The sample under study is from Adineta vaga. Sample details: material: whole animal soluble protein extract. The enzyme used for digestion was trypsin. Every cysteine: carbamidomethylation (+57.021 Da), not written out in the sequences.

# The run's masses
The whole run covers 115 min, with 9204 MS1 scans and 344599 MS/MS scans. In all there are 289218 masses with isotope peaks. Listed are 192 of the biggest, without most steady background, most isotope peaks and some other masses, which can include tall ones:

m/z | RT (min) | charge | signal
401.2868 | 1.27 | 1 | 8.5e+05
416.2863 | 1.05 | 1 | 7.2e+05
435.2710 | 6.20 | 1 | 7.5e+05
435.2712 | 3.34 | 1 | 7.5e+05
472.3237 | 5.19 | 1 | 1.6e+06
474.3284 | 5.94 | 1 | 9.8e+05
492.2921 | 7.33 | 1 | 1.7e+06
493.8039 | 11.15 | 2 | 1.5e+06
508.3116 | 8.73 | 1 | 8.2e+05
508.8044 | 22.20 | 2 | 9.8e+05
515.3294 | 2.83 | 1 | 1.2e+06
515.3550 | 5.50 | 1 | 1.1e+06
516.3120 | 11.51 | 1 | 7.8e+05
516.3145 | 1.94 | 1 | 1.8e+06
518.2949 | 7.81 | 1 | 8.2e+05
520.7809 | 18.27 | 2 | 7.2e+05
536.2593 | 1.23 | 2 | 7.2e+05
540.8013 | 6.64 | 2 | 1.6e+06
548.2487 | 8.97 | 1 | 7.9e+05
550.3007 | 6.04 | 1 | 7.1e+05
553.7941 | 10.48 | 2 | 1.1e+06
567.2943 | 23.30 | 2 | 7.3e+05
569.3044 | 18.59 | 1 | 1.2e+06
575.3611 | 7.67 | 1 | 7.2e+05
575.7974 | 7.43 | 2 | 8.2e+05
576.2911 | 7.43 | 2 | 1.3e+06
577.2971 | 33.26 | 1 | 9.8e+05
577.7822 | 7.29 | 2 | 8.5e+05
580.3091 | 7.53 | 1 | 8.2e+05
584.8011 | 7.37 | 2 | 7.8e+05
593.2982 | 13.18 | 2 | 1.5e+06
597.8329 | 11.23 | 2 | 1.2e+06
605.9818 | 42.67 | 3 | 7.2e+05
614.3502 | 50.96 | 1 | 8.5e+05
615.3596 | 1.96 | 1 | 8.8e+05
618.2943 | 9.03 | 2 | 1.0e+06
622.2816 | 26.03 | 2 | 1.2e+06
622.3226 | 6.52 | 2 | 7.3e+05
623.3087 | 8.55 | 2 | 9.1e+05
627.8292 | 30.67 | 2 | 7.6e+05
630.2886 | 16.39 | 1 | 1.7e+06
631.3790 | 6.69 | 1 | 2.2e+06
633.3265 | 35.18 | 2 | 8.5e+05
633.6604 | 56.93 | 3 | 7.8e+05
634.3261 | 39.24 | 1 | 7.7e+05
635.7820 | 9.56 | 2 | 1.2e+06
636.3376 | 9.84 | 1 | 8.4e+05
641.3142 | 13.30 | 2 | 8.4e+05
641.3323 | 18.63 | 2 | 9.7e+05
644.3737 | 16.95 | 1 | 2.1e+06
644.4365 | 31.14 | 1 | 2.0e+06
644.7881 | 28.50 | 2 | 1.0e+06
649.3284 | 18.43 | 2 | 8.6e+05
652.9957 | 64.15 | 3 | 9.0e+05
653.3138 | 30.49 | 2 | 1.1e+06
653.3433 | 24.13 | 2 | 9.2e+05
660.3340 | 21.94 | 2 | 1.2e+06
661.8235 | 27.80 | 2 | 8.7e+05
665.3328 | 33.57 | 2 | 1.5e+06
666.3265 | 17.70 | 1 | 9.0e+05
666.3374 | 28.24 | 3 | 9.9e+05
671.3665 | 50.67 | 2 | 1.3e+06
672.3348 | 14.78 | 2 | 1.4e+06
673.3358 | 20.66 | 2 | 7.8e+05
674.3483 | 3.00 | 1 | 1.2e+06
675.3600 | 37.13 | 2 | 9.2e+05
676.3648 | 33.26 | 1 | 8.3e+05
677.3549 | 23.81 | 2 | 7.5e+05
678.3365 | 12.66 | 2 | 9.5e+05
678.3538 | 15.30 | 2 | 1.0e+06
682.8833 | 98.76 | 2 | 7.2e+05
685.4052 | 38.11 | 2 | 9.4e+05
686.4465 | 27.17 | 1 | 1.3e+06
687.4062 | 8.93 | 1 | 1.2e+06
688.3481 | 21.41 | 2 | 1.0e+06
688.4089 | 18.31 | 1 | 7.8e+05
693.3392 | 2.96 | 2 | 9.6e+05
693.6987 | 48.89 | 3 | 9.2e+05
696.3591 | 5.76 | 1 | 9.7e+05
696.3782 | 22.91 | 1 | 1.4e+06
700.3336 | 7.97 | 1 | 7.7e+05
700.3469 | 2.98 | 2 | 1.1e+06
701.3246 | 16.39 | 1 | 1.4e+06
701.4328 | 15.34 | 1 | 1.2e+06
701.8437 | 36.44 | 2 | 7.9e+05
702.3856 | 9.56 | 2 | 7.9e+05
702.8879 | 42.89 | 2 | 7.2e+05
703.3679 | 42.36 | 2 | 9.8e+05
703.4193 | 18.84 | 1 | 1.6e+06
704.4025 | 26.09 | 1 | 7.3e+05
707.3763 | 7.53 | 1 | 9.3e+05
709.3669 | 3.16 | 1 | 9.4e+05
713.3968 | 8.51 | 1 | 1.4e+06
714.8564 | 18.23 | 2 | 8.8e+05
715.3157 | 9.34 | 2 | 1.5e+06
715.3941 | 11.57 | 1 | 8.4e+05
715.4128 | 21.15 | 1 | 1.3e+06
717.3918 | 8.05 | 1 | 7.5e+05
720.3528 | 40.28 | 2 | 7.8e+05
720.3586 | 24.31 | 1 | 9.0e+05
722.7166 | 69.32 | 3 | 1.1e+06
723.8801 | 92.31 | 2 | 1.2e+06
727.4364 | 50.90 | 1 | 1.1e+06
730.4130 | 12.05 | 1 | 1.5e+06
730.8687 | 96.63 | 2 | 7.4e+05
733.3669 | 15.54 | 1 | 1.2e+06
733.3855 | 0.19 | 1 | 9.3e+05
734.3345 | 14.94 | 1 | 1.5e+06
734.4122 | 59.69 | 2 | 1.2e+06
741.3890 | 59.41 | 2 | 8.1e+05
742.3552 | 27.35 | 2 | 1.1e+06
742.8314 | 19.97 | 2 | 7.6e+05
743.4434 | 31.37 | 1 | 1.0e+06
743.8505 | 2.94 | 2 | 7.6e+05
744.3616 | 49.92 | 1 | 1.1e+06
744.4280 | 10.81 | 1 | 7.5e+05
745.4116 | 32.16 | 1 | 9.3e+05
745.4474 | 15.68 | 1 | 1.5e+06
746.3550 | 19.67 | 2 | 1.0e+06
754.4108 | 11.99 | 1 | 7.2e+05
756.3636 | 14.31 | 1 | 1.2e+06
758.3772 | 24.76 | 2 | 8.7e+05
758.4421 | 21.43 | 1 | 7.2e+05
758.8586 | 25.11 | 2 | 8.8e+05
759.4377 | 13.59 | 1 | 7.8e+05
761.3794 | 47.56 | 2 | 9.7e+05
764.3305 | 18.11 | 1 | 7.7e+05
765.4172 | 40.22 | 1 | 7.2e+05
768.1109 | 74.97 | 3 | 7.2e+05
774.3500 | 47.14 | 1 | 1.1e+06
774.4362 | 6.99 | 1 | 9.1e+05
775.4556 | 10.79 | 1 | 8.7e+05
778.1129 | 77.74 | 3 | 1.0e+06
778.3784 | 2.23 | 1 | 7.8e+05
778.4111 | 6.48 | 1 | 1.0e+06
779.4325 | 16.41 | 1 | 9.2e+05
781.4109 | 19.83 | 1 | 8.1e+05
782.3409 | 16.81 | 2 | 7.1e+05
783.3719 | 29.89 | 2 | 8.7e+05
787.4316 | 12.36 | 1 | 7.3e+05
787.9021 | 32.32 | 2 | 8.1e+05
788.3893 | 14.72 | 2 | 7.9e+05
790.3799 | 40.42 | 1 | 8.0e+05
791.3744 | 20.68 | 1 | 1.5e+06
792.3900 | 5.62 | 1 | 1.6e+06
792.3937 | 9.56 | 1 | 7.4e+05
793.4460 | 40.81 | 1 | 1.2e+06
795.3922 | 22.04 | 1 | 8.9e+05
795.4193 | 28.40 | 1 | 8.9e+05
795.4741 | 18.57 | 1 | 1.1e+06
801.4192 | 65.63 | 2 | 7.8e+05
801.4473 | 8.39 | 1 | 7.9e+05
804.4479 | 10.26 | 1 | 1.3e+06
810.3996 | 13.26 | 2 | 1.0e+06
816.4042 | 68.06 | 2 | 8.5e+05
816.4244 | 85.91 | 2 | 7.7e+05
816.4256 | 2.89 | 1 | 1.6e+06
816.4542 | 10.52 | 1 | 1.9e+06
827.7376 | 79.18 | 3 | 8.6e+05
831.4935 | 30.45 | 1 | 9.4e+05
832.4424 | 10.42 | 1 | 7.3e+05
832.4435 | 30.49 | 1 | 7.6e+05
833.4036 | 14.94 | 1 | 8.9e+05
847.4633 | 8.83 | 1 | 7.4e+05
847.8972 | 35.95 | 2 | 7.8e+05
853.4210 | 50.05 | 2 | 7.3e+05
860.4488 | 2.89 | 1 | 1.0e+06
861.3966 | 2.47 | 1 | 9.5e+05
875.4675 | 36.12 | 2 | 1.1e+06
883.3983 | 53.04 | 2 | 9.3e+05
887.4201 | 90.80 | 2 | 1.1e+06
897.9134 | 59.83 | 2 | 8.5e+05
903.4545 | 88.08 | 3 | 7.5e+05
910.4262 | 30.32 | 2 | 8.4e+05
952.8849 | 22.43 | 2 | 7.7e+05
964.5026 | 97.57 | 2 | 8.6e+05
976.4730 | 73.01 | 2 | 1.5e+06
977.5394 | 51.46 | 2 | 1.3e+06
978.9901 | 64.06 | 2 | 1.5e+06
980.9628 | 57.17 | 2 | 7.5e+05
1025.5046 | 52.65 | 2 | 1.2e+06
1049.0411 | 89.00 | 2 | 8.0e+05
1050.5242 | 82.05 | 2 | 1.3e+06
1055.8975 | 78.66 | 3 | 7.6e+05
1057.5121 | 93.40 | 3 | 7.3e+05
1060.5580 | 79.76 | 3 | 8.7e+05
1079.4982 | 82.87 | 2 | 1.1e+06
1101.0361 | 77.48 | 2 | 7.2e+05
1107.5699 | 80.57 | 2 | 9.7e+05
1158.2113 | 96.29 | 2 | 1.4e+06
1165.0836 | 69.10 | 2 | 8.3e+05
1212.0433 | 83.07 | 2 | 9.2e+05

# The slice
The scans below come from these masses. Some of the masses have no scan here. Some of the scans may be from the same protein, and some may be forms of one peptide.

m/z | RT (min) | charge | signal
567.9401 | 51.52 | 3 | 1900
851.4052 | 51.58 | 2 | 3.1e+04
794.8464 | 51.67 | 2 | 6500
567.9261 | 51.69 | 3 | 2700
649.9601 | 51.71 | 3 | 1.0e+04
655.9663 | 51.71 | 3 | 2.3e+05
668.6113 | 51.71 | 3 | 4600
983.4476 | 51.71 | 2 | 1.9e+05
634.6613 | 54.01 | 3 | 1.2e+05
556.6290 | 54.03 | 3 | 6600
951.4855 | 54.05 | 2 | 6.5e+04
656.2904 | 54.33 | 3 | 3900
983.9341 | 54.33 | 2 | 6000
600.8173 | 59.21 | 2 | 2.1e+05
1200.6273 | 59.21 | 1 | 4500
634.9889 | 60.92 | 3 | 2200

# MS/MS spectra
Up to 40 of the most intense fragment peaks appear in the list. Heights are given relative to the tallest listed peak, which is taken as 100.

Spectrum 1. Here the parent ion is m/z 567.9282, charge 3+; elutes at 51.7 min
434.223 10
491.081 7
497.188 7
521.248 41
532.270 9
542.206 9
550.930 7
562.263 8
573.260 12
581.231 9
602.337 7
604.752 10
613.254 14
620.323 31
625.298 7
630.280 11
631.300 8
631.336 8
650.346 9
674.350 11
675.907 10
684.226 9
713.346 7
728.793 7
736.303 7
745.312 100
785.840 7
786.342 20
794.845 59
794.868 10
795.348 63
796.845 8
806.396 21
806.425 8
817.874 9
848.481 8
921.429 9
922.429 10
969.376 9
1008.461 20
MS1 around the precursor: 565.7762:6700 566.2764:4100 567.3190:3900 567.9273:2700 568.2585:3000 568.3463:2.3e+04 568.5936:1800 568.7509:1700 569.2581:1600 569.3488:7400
Proposed peptides: {"IVDDNHSDWVSCVR": "confident"}
Protein: Small ribosomal subunit protein RACK1 (BJG266_LOCUS23720, A0A816CL93, Adineta steineri)
Ion assignments:
- 434.223: y3
- 521.248: y4
- 620.323: y5
- 806.396: y6
- 921.429: y7
- 1008.461: y8
- 573.260: y9++
- 630.280: y10++
- 745.312: y12++
- 794.845: y13++
- 736.303: y12-H2O++
- 785.840: y13-H2O++
- 786.342: y13-NH3++
- 795.348: y13++ M+1
- 922.429: y7 M+1

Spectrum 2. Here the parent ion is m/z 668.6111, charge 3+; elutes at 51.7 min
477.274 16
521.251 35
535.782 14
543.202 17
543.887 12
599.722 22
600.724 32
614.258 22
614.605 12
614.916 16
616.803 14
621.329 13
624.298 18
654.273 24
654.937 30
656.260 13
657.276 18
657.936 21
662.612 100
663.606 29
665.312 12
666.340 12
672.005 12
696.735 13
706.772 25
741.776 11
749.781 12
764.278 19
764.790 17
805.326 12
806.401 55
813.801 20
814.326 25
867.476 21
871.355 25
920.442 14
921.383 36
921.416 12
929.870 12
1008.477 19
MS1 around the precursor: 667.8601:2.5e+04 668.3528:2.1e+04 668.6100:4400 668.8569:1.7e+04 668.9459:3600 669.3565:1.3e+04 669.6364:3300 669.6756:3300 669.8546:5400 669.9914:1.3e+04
Proposed peptides: {"YTIVDDNHSDWVSCVR + a calcium ion in place of two protons (+37.947 Da) (site open)": "possible"}
Protein: Small ribosomal subunit protein RACK1 (BJG266_LOCUS23720, A0A816CL93, Adineta steineri), if the peptide is right
Ion assignments:
- 521.251: y4
- 806.401: y6
- 706.772: y11++
- 764.278: y12++
- 614.258: y15+++
- 477.274: b4
- 599.722: b10++
- 662.612: precursor-H2O+++

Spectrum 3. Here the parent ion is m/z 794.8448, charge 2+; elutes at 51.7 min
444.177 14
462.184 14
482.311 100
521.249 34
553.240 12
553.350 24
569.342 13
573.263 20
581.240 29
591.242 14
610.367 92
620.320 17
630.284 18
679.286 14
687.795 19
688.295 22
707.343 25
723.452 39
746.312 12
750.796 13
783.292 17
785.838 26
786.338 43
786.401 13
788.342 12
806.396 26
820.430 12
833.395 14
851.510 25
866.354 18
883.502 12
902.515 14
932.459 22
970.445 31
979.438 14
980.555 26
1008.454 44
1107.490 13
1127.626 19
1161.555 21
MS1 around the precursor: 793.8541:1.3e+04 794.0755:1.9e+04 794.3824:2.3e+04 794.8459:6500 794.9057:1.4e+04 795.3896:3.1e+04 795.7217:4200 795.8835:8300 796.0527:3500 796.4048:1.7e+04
Against scan 1, the neutral mass is about 113.09 Da lighter. The two peak together, so the shorter may have broken off the longer in the ion source. Shared peaks include that scan's y4, y5, y6, y8, y9++ and y10++.
Proposed peptides: {"VDDNHSDWVSCVR": "confident"}
Protein: Small ribosomal subunit protein RACK1 (BJG266_LOCUS23720, A0A816CL93, Adineta steineri)
Ion assignments:
- 521.249: y4
- 620.320: y5
- 806.396: y6
- 1008.454: y8
- 573.263: y9++
- 630.284: y10++
- 687.795: y11++
- 444.177: b4
- 581.240: b5
- 783.292: b7
- 679.286: y11-NH3++
- 553.240: a5
- 785.838: precursor-H2O++
- 786.338: precursor-NH3++
- 688.295: y11++ M+1

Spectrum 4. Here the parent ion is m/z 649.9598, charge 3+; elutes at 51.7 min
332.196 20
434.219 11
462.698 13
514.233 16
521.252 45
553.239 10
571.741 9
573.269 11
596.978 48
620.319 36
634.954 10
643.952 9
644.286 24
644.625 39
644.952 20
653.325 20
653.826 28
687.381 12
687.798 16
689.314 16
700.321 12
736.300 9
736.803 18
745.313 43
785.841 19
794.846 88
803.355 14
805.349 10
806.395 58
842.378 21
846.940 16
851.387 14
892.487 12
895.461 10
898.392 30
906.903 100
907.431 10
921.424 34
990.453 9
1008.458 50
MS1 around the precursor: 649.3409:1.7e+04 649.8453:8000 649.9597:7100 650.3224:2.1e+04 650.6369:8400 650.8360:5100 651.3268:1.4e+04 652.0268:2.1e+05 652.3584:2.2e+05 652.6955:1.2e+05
Relative to scan 1, this peptide measures about 246.09 Da heavier. The two peak together, so the shorter may have broken off the longer in the ion source. Recurring here: scan 1's y4, y5, y6, y7, y8, y9++, y12++ and y13++.
Proposed peptides: {"YT[-18.0106]IVDDNHSDWVSCVR": "probable"}
Protein: Small ribosomal subunit protein RACK1 (BJG266_LOCUS23720, A0A816CL93, Adineta steineri)
Ion assignments:
- 434.219: y3
- 521.252: y4
- 620.319: y5
- 806.395: y6
- 921.424: y7
- 1008.458: y8
- 573.269: y9++
- 687.798: y11++
- 745.313: y12++
- 794.846: y13++
- 851.387: y14++
- 689.314: b6
- 803.355: b7
- 514.233: b9++
- 571.741: b10++
- 990.453: y8-H2O
- 736.300: y12-H2O++
- 736.803: y12-NH3++
- 785.841: y13-H2O++
- 842.378: y14-H2O++
- 332.196: a3
- 643.952: precursor-H2O+++
- 644.286: precursor-NH3+++
- 644.625: precursor-NH3+++ M+1

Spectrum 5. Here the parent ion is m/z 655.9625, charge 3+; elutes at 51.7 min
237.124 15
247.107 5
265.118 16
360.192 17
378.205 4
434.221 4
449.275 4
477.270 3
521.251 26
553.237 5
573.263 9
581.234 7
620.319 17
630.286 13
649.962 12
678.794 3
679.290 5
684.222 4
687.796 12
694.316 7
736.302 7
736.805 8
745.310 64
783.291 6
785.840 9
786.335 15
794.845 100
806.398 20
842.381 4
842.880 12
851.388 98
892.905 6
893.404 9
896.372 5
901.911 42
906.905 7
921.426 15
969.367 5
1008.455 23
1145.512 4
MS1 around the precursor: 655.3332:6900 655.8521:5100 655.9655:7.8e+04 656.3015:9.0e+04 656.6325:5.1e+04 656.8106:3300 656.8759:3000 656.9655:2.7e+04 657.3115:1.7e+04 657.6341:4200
Compared with scan 4, the neutral mass is about 18.01 Da heavier. Shared peaks include scan 4's y6, y7, y8, y9++, y11++, y12++, y13++ and y14++.
Proposed peptides: {"YTIVDDNHSDWVSCVR": "confident"}
Protein: Small ribosomal subunit protein RACK1 (BJG266_LOCUS23720, A0A816CL93, Adineta steineri)
Ion assignments:
- 434.221: y3
- 521.251: y4
- 620.319: y5
- 806.398: y6
- 921.426: y7
- 1008.455: y8
- 1145.512: y9
- 573.263: y9++
- 630.286: y10++
- 687.796: y11++
- 745.310: y12++
- 794.845: y13++
- 851.388: y14++
- 901.911: y15++
- 265.118: b2
- 378.205: b3
- 477.270: b4
- 678.794: y11-H2O++
- 679.290: y11-NH3++
- 736.302: y12-H2O++
- 736.805: y12-NH3++
- 785.840: y13-H2O++
- 786.335: y13-NH3++
- 842.381: y14-H2O++
- 842.880: y14-NH3++
- 892.905: y15-H2O++
- 893.404: y15-NH3++
- 247.107: b2-H2O
- 360.192: b3-H2O
- 237.124: a2
- 449.275: a4
- 649.962: precursor-H2O+++

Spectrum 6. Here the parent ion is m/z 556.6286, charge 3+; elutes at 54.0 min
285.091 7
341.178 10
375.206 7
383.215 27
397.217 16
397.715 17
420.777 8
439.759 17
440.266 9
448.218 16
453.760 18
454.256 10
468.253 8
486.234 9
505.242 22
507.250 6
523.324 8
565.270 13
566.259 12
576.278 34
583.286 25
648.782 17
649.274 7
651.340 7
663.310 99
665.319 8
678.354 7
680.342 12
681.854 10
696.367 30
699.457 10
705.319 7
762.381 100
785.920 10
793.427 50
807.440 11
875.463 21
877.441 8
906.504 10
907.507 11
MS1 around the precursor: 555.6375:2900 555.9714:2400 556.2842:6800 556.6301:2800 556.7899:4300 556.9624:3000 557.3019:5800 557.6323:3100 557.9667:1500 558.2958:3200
Proposed peptides: {"PNQKDPLIVSAGWDK": "confident"}
Protein: Small ribosomal subunit protein RACK1 (BJG266_LOCUS23720, A0A816CL93, Adineta steineri)
Ion assignments:
- 448.218: y3
- 505.242: y4
- 576.278: y5
- 663.310: y6
- 762.381: y7
- 875.463: y8
- 785.920: y14++
- 468.253: b4
- 583.286: b5
- 680.342: b6
- 793.427: b7
- 397.217: b7++
- 906.504: b8
- 453.760: b8++
- 565.270: b5-H2O
- 566.259: b5-NH3
- 440.266: a4
- 486.234: NQKD internal

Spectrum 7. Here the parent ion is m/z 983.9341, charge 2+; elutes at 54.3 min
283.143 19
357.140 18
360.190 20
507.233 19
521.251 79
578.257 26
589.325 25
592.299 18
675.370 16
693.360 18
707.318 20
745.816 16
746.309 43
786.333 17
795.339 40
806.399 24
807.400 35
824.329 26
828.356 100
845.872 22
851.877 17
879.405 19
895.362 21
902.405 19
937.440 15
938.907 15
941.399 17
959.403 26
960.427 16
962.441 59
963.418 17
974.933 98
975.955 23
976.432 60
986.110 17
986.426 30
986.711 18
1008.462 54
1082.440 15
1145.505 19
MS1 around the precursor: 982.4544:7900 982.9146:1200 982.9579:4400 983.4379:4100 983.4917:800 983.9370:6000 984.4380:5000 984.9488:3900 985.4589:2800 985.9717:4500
Compared with scan 5, this peptide measures about 0.99 Da heavier. The peaks in common include scan 5's y4, y6, y8 and y9. Shifted by that mass, divided by the ion's charge: that scan's y12++ to 745.816, y13++ to 795.339, y14++ to 851.877, y15++ to 902.405.
Proposed peptides: {"YTIVDDN[+0.9840]HSDWVSCVR": "confident"}
Protein: Small ribosomal subunit protein RACK1 (BJG266_LOCUS23720, A0A816CL93, Adineta steineri)
Ion assignments:
- 521.251: y4
- 806.399: y6
- 1008.462: y8
- 1145.505: y9
- 745.816: y12++
- 795.339: y13++
- 851.877: y14++
- 902.405: y15++
- 592.299: b5
- 707.318: b6
- 959.403: b8
- 786.333: y13-H2O++
- 360.190: b3-H2O
- 941.399: b8-H2O
- 974.933: precursor-H2O++

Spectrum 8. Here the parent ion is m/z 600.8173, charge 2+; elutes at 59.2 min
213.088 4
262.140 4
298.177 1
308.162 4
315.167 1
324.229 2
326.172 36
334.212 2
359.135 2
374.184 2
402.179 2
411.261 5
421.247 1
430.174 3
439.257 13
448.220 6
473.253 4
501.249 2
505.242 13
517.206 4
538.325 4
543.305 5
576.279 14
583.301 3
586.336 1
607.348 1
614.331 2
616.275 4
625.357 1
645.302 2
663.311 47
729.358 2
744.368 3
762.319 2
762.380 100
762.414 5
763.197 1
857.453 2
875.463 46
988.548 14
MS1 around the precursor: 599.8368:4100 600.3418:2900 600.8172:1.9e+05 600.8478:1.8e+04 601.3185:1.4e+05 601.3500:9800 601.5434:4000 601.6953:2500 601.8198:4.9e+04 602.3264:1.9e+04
Relative to scan 6, the neutral mass is about 467.24 Da lighter. Shared peaks include that scan's y3, y4, y5, y6, y7 and y8. Shifted by that mass: scan 6's b8 to 439.257 (b4 here).
Proposed peptides: {"DPLIVSAGWDK": "confident"}
Protein: Small ribosomal subunit protein RACK1 (BJG266_LOCUS23720, A0A816CL93, Adineta steineri)
Ion assignments:
- 262.140: y2
- 448.220: y3
- 505.242: y4
- 576.279: y5
- 663.311: y6
- 762.380: y7
- 875.463: y8
- 988.548: y9
- 543.305: y10++
- 213.088: b2
- 326.172: b3
- 439.257: b4
- 538.325: b5
- 625.357: b6
- 645.302: y6-H2O
- 744.368: y7-H2O
- 857.453: y8-H2O
- 308.162: b3-H2O
- 421.247: b4-H2O
- 607.348: b6-H2O
- 298.177: a3
- 411.261: a4
- 315.167: VSAG internal
- 324.229: PLI internal
- 359.135: GWD internal
- 402.179: SAGW internal
- 430.174: AGWD internal

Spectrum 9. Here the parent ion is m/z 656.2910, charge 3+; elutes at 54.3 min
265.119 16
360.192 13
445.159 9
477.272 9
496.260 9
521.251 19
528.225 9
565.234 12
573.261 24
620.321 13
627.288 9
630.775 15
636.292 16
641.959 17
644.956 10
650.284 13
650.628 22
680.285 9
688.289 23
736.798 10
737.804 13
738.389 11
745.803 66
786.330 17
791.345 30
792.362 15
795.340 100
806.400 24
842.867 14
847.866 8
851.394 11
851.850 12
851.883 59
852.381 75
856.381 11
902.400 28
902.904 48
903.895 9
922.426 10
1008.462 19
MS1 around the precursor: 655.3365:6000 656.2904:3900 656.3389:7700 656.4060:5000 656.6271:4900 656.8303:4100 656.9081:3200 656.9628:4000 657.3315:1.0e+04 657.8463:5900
The same neutral mass as scan 7, in a different charge state and at about the same time. The peaks in common include scan 7's y4, y6, y8, y12++, y13++, y14++ and y15++.
Proposed peptides: {"YTIVDDN[+0.9840]HSDWVSCVR": "confident"}
Protein: Small ribosomal subunit protein RACK1 (BJG266_LOCUS23720, A0A816CL93, Adineta steineri)
Ion assignments:
- 521.251: y4
- 620.321: y5
- 806.400: y6
- 1008.462: y8
- 573.261: y9++
- 630.775: y10++
- 688.289: y11++
- 745.803: y12++
- 795.340: y13++
- 851.883: y14++
- 902.400: y15++
- 265.119: b2
- 477.272: b4
- 736.798: y12-H2O++
- 786.330: y13-H2O++
- 842.867: y14-H2O++
- 360.192: b3-H2O
- 650.284: precursor-H2O+++
- 445.159: VDDN[+0.9840] internal
- 852.381: y14++ M+1
- 902.904: y15++ M+1

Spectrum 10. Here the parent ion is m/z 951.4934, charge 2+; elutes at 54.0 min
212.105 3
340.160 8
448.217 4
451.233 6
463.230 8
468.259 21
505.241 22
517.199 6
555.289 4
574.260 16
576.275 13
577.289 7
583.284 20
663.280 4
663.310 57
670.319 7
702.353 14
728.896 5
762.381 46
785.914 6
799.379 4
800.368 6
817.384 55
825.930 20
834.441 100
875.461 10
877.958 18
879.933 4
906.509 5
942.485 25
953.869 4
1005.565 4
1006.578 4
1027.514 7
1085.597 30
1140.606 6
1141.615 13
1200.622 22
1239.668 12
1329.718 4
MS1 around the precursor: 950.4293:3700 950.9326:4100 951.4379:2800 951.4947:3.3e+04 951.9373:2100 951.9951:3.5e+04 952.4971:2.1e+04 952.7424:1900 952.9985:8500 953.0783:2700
Relative to scan 6, the neutral mass is about 234.11 Da heavier. The peaks in common include scan 6's y3, y4, y5, y6, y7, y8 and y14++. Moved by the same mass: scan 6's b4 to 702.353 (b6 here), b5 to 817.384 (b7 here), b7 to 1027.514 (b9 here), b8 to 1140.606 (b10 here).
Proposed peptides: {"FSPNQKDPLIVSAGWDK": "confident"}
Protein: Small ribosomal subunit protein RACK1 (BJG266_LOCUS23720, A0A816CL93, Adineta steineri)
Ion assignments:
- 448.217: y3
- 505.241: y4
- 576.275: y5
- 663.310: y6
- 762.381: y7
- 875.461: y8
- 1085.597: y10
- 1200.622: y11
- 728.896: y13++
- 785.914: y14++
- 834.441: y15++
- 877.958: y16++
- 574.260: b5
- 702.353: b6
- 817.384: b7
- 1027.514: b9
- 1140.606: b10
- 1239.668: b11
- 825.930: y15-NH3++
- 799.379: b7-H2O
- 800.368: b7-NH3
- 942.485: precursor-H2O++
- 212.105: PN internal
- 340.160: PNQ internal
- 468.259: PNQK internal
- 583.284: PNQKD internal

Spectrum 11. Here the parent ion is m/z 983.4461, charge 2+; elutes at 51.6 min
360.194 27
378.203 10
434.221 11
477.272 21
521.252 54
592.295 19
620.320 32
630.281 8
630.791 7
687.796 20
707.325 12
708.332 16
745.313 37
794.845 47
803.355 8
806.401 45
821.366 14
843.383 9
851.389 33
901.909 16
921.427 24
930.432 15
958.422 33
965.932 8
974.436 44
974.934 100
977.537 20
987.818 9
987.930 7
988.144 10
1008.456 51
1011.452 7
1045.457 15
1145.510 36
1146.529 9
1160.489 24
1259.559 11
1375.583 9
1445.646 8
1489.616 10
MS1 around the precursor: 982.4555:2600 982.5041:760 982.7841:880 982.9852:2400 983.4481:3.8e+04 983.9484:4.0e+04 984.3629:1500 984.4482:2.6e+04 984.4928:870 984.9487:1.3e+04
The same neutral mass as scan 5, in a different charge state and at about the same time. Recurring here: that scan's y8, y9, y10++, y11++, y12++, y13++, y14++ and y15++.
Proposed peptides: {"YTIVDDNHSDWVSCVR": "confident"}
Protein: Small ribosomal subunit protein RACK1 (BJG266_LOCUS23720, A0A816CL93, Adineta steineri)
Ion assignments:
- 434.221: y3
- 521.252: y4
- 620.320: y5
- 806.401: y6
- 921.427: y7
- 1008.456: y8
- 1145.510: y9
- 1259.559: y10
- 630.281: y10++
- 687.796: y11++
- 1489.616: y12
- 745.313: y12++
- 794.845: y13++
- 851.389: y14++
- 901.909: y15++
- 378.203: b3
- 477.272: b4
- 592.295: b5
- 707.325: b6
- 821.366: b7
- 958.422: b8
- 1045.457: b9
- 1160.489: b10
- 1445.646: b12
- 360.194: b3-H2O
- 803.355: b7-H2O
- 930.432: a8
- 974.436: precursor-H2O++
- 974.934: precursor-NH3++

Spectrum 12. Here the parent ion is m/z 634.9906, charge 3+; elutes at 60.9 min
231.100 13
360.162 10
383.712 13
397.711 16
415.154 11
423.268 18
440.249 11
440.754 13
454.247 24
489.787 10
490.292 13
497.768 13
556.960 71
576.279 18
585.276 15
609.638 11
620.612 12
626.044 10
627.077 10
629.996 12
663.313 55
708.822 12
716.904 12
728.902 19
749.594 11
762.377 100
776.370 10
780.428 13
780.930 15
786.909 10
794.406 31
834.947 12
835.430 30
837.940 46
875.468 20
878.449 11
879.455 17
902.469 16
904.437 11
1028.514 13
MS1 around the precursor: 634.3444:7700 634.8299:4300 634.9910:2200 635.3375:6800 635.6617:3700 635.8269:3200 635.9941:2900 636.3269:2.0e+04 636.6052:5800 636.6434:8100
Against scan 10, the neutral mass is about 0.98 Da heavier. Recurring here: scan 10's y5, y6, y7, y8 and y13++. Moved by the same mass, divided by the ion's charge: scan 10's b9 to 1028.514, y15++ to 834.947, y16++ to 878.449.
Proposed peptides: {"FSPN[+0.9840]QKDPLIVSAGWDK": "likely", "FSPNQ[+0.9840]KDPLIVSAGWDK": "unlikely"}
Same sequence; the site is what is uncertain.
Protein: Small ribosomal subunit protein RACK1 (BJG266_LOCUS23720, A0A816CL93, Adineta steineri)
Ion assignments for the first candidate:
- 576.279: y5
- 663.313: y6
- 762.377: y7
- 875.468: y8
- 728.902: y13++
- 834.947: y15++
- 556.960: y15+++
- 878.449: y16++
- 1028.514: b9

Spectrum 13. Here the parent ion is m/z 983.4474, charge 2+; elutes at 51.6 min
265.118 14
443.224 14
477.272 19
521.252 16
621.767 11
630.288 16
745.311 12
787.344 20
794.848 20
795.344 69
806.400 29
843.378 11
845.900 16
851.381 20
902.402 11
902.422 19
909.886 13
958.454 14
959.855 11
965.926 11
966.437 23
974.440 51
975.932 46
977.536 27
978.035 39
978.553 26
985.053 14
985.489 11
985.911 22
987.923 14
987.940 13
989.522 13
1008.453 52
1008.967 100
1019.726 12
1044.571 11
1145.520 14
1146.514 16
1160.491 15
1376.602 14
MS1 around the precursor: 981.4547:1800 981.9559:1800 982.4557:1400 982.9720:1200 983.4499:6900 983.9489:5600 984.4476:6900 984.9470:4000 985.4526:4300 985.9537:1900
The same precursor as scan 11 and at about the same time. Recurring here: that scan's y4, y6, y8, y9, y10++, y12++, y13++ and y14++.
Proposed peptides: {"YTIVDDNHSDWVSCVR": "confident"}
Protein: Small ribosomal subunit protein RACK1 (BJG266_LOCUS23720, A0A816CL93, Adineta steineri)
Ion assignments:
- 521.252: y4
- 806.400: y6
- 1008.453: y8
- 1145.520: y9
- 630.288: y10++
- 745.311: y12++
- 794.848: y13++
- 851.381: y14++
- 265.118: b2
- 477.272: b4
- 1160.491: b10
- 621.767: y10-NH3++
- 974.440: precursor-H2O++
- 1146.514: y9 M+1

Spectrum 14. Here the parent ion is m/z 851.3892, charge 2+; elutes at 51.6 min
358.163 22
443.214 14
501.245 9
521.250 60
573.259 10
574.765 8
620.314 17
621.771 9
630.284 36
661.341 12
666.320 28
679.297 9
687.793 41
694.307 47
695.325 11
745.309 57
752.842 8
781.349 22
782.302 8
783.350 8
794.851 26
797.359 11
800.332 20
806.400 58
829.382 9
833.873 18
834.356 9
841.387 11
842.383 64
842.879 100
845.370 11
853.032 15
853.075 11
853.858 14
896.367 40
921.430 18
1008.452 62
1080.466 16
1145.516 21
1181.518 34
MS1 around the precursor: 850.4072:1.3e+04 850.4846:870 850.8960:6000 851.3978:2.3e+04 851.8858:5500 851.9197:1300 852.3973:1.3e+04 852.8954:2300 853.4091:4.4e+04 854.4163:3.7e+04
The same neutral mass as scan 1, in a different charge state and at about the same time. Shared peaks include that scan's y5, y6, y7, y8, y9++, y10++, y12++ and y13++.
Proposed peptides: {"IVDDNHSDWVSCVR": "confident"}
Protein: Small ribosomal subunit protein RACK1 (BJG266_LOCUS23720, A0A816CL93, Adineta steineri)
Ion assignments:
- 521.250: y4
- 620.314: y5
- 806.400: y6
- 921.430: y7
- 1008.452: y8
- 1145.516: y9
- 573.259: y9++
- 630.284: y10++
- 687.793: y11++
- 745.309: y12++
- 794.851: y13++
- 443.214: b4
- 694.307: b6
- 781.349: b7
- 896.367: b8
- 1181.518: b10
- 621.771: y10-NH3++
- 666.320: a6
- 842.383: precursor-H2O++
- 842.879: precursor-NH3++

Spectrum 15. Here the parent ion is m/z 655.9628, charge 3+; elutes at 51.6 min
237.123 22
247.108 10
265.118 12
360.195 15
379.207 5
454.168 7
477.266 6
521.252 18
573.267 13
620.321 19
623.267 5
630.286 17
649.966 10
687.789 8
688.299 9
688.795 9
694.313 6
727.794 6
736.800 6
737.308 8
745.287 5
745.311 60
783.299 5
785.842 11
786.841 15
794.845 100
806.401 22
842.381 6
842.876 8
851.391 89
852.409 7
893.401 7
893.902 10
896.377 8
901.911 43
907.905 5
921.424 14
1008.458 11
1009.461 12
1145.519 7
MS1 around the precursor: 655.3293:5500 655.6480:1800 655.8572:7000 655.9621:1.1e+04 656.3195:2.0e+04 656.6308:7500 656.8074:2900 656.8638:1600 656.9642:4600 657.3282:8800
The same precursor as scan 5 and at about the same time. Recurring here: that scan's y9, y9++, y10++, y11++, y12++, y13++, y14++ and y15++.
Proposed peptides: {"YTIVDDNHSDWVSCVR": "confident"}
Protein: Small ribosomal subunit protein RACK1 (BJG266_LOCUS23720, A0A816CL93, Adineta steineri)
Ion assignments:
- 521.252: y4
- 620.321: y5
- 806.401: y6
- 921.424: y7
- 1008.458: y8
- 1145.519: y9
- 573.267: y9++
- 630.286: y10++
- 687.789: y11++
- 745.311: y12++
- 794.845: y13++
- 851.391: y14++
- 901.911: y15++
- 265.118: b2
- 477.266: b4
- 896.377: b15++
- 736.800: y12-NH3++
- 785.842: y13-H2O++
- 842.381: y14-H2O++
- 842.876: y14-NH3++
- 893.401: y15-NH3++
- 247.108: b2-H2O
- 360.195: b3-H2O
- 237.123: a2
- 649.966: precursor-H2O+++
- 454.168: DNHS internal
- 737.308: y12-NH3++ M+1
- 893.902: y15-NH3++ M+1
- 1009.461: y8 M+1

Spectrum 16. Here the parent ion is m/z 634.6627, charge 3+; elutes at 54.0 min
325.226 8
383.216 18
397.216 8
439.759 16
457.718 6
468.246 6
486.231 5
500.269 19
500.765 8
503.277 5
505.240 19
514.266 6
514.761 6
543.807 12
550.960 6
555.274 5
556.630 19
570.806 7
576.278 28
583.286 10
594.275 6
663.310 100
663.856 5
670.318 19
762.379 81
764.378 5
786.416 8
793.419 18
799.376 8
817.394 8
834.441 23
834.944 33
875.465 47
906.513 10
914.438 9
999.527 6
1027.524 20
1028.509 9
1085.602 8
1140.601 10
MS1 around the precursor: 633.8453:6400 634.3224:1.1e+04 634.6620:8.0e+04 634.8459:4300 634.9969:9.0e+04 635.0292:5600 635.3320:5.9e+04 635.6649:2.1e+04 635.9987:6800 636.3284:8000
Same neutral mass as scan 10, in a different charge state and at about the same time. Shared peaks include scan 10's b10, y4, y5, y6, y7, y8, y10 and y15++.
Proposed peptides: {"FSPNQKDPLIVSAGWDK": "confident"}
Protein: Small ribosomal subunit protein RACK1 (BJG266_LOCUS23720, A0A816CL93, Adineta steineri)
Ion assignments:
- 505.240: y4
- 576.278: y5
- 663.310: y6
- 762.379: y7
- 875.465: y8
- 1085.602: y10
- 834.441: y15++
- 556.630: y15+++
- 817.394: b7
- 914.438: b8
- 457.718: b8++
- 1027.524: b9
- 514.266: b9++
- 1140.601: b10
- 570.806: b10++
- 663.856: b12++
- 799.376: b7-H2O
- 999.527: a9
- 486.231: NQKD internal
- 583.286: PNQKD internal
- 834.944: y15++ M+1

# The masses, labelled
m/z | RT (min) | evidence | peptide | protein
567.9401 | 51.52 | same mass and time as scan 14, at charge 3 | IVDDNHSDWVSCVR | Small ribosomal subunit protein RACK1 (A0A816CL93)
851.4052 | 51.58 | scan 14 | IVDDNHSDWVSCVR | Small ribosomal subunit protein RACK1 (A0A816CL93)
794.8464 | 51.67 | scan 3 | VDDNHSDWVSCVR | Small ribosomal subunit protein RACK1 (A0A816CL93)
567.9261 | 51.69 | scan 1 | IVDDNHSDWVSCVR | Small ribosomal subunit protein RACK1 (A0A816CL93)
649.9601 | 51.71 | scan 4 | YT[-18.0106]IVDDNHSDWVSCVR | Small ribosomal subunit protein RACK1 (A0A816CL93)
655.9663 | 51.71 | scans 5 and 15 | YTIVDDNHSDWVSCVR | Small ribosomal subunit protein RACK1 (A0A816CL93)
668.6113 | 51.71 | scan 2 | YTIVDDNHSDWVSCVR plus a calcium ion in place of two protons (+37.947 Da), site not determined (only a guess) | Small ribosomal subunit protein RACK1 (A0A816CL93), if the peptide is right
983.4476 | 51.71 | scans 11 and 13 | YTIVDDNHSDWVSCVR | Small ribosomal subunit protein RACK1 (A0A816CL93)
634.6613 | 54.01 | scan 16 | FSPNQKDPLIVSAGWDK | Small ribosomal subunit protein RACK1 (A0A816CL93)
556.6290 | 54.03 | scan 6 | PNQKDPLIVSAGWDK | Small ribosomal subunit protein RACK1 (A0A816CL93)
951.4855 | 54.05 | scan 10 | FSPNQKDPLIVSAGWDK | Small ribosomal subunit protein RACK1 (A0A816CL93)
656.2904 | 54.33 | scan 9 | YTIVDDN[+0.9840]HSDWVSCVR | Small ribosomal subunit protein RACK1 (A0A816CL93)
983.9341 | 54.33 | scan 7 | YTIVDDN[+0.9840]HSDWVSCVR | Small ribosomal subunit protein RACK1 (A0A816CL93)
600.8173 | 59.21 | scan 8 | DPLIVSAGWDK | Small ribosomal subunit protein RACK1 (A0A816CL93)
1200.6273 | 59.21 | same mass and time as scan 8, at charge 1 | DPLIVSAGWDK | Small ribosomal subunit protein RACK1 (A0A816CL93)
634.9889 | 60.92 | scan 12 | FSPN[+0.9840]QKDPLIVSAGWDK (site uncertain) | Small ribosomal subunit protein RACK1 (A0A816CL93)

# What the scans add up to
- Scans 1, 3, 4, 5, 6, 7, 8, 9, 10, 11, 12, 13, 14, 15 and 16: 6 peptides of Small ribosomal subunit protein RACK1 (BJG266_LOCUS23720, A0A816CL93, Adineta steineri). These scans cover residues 147-179 of its 312 residues. Scan 2 may belong here too.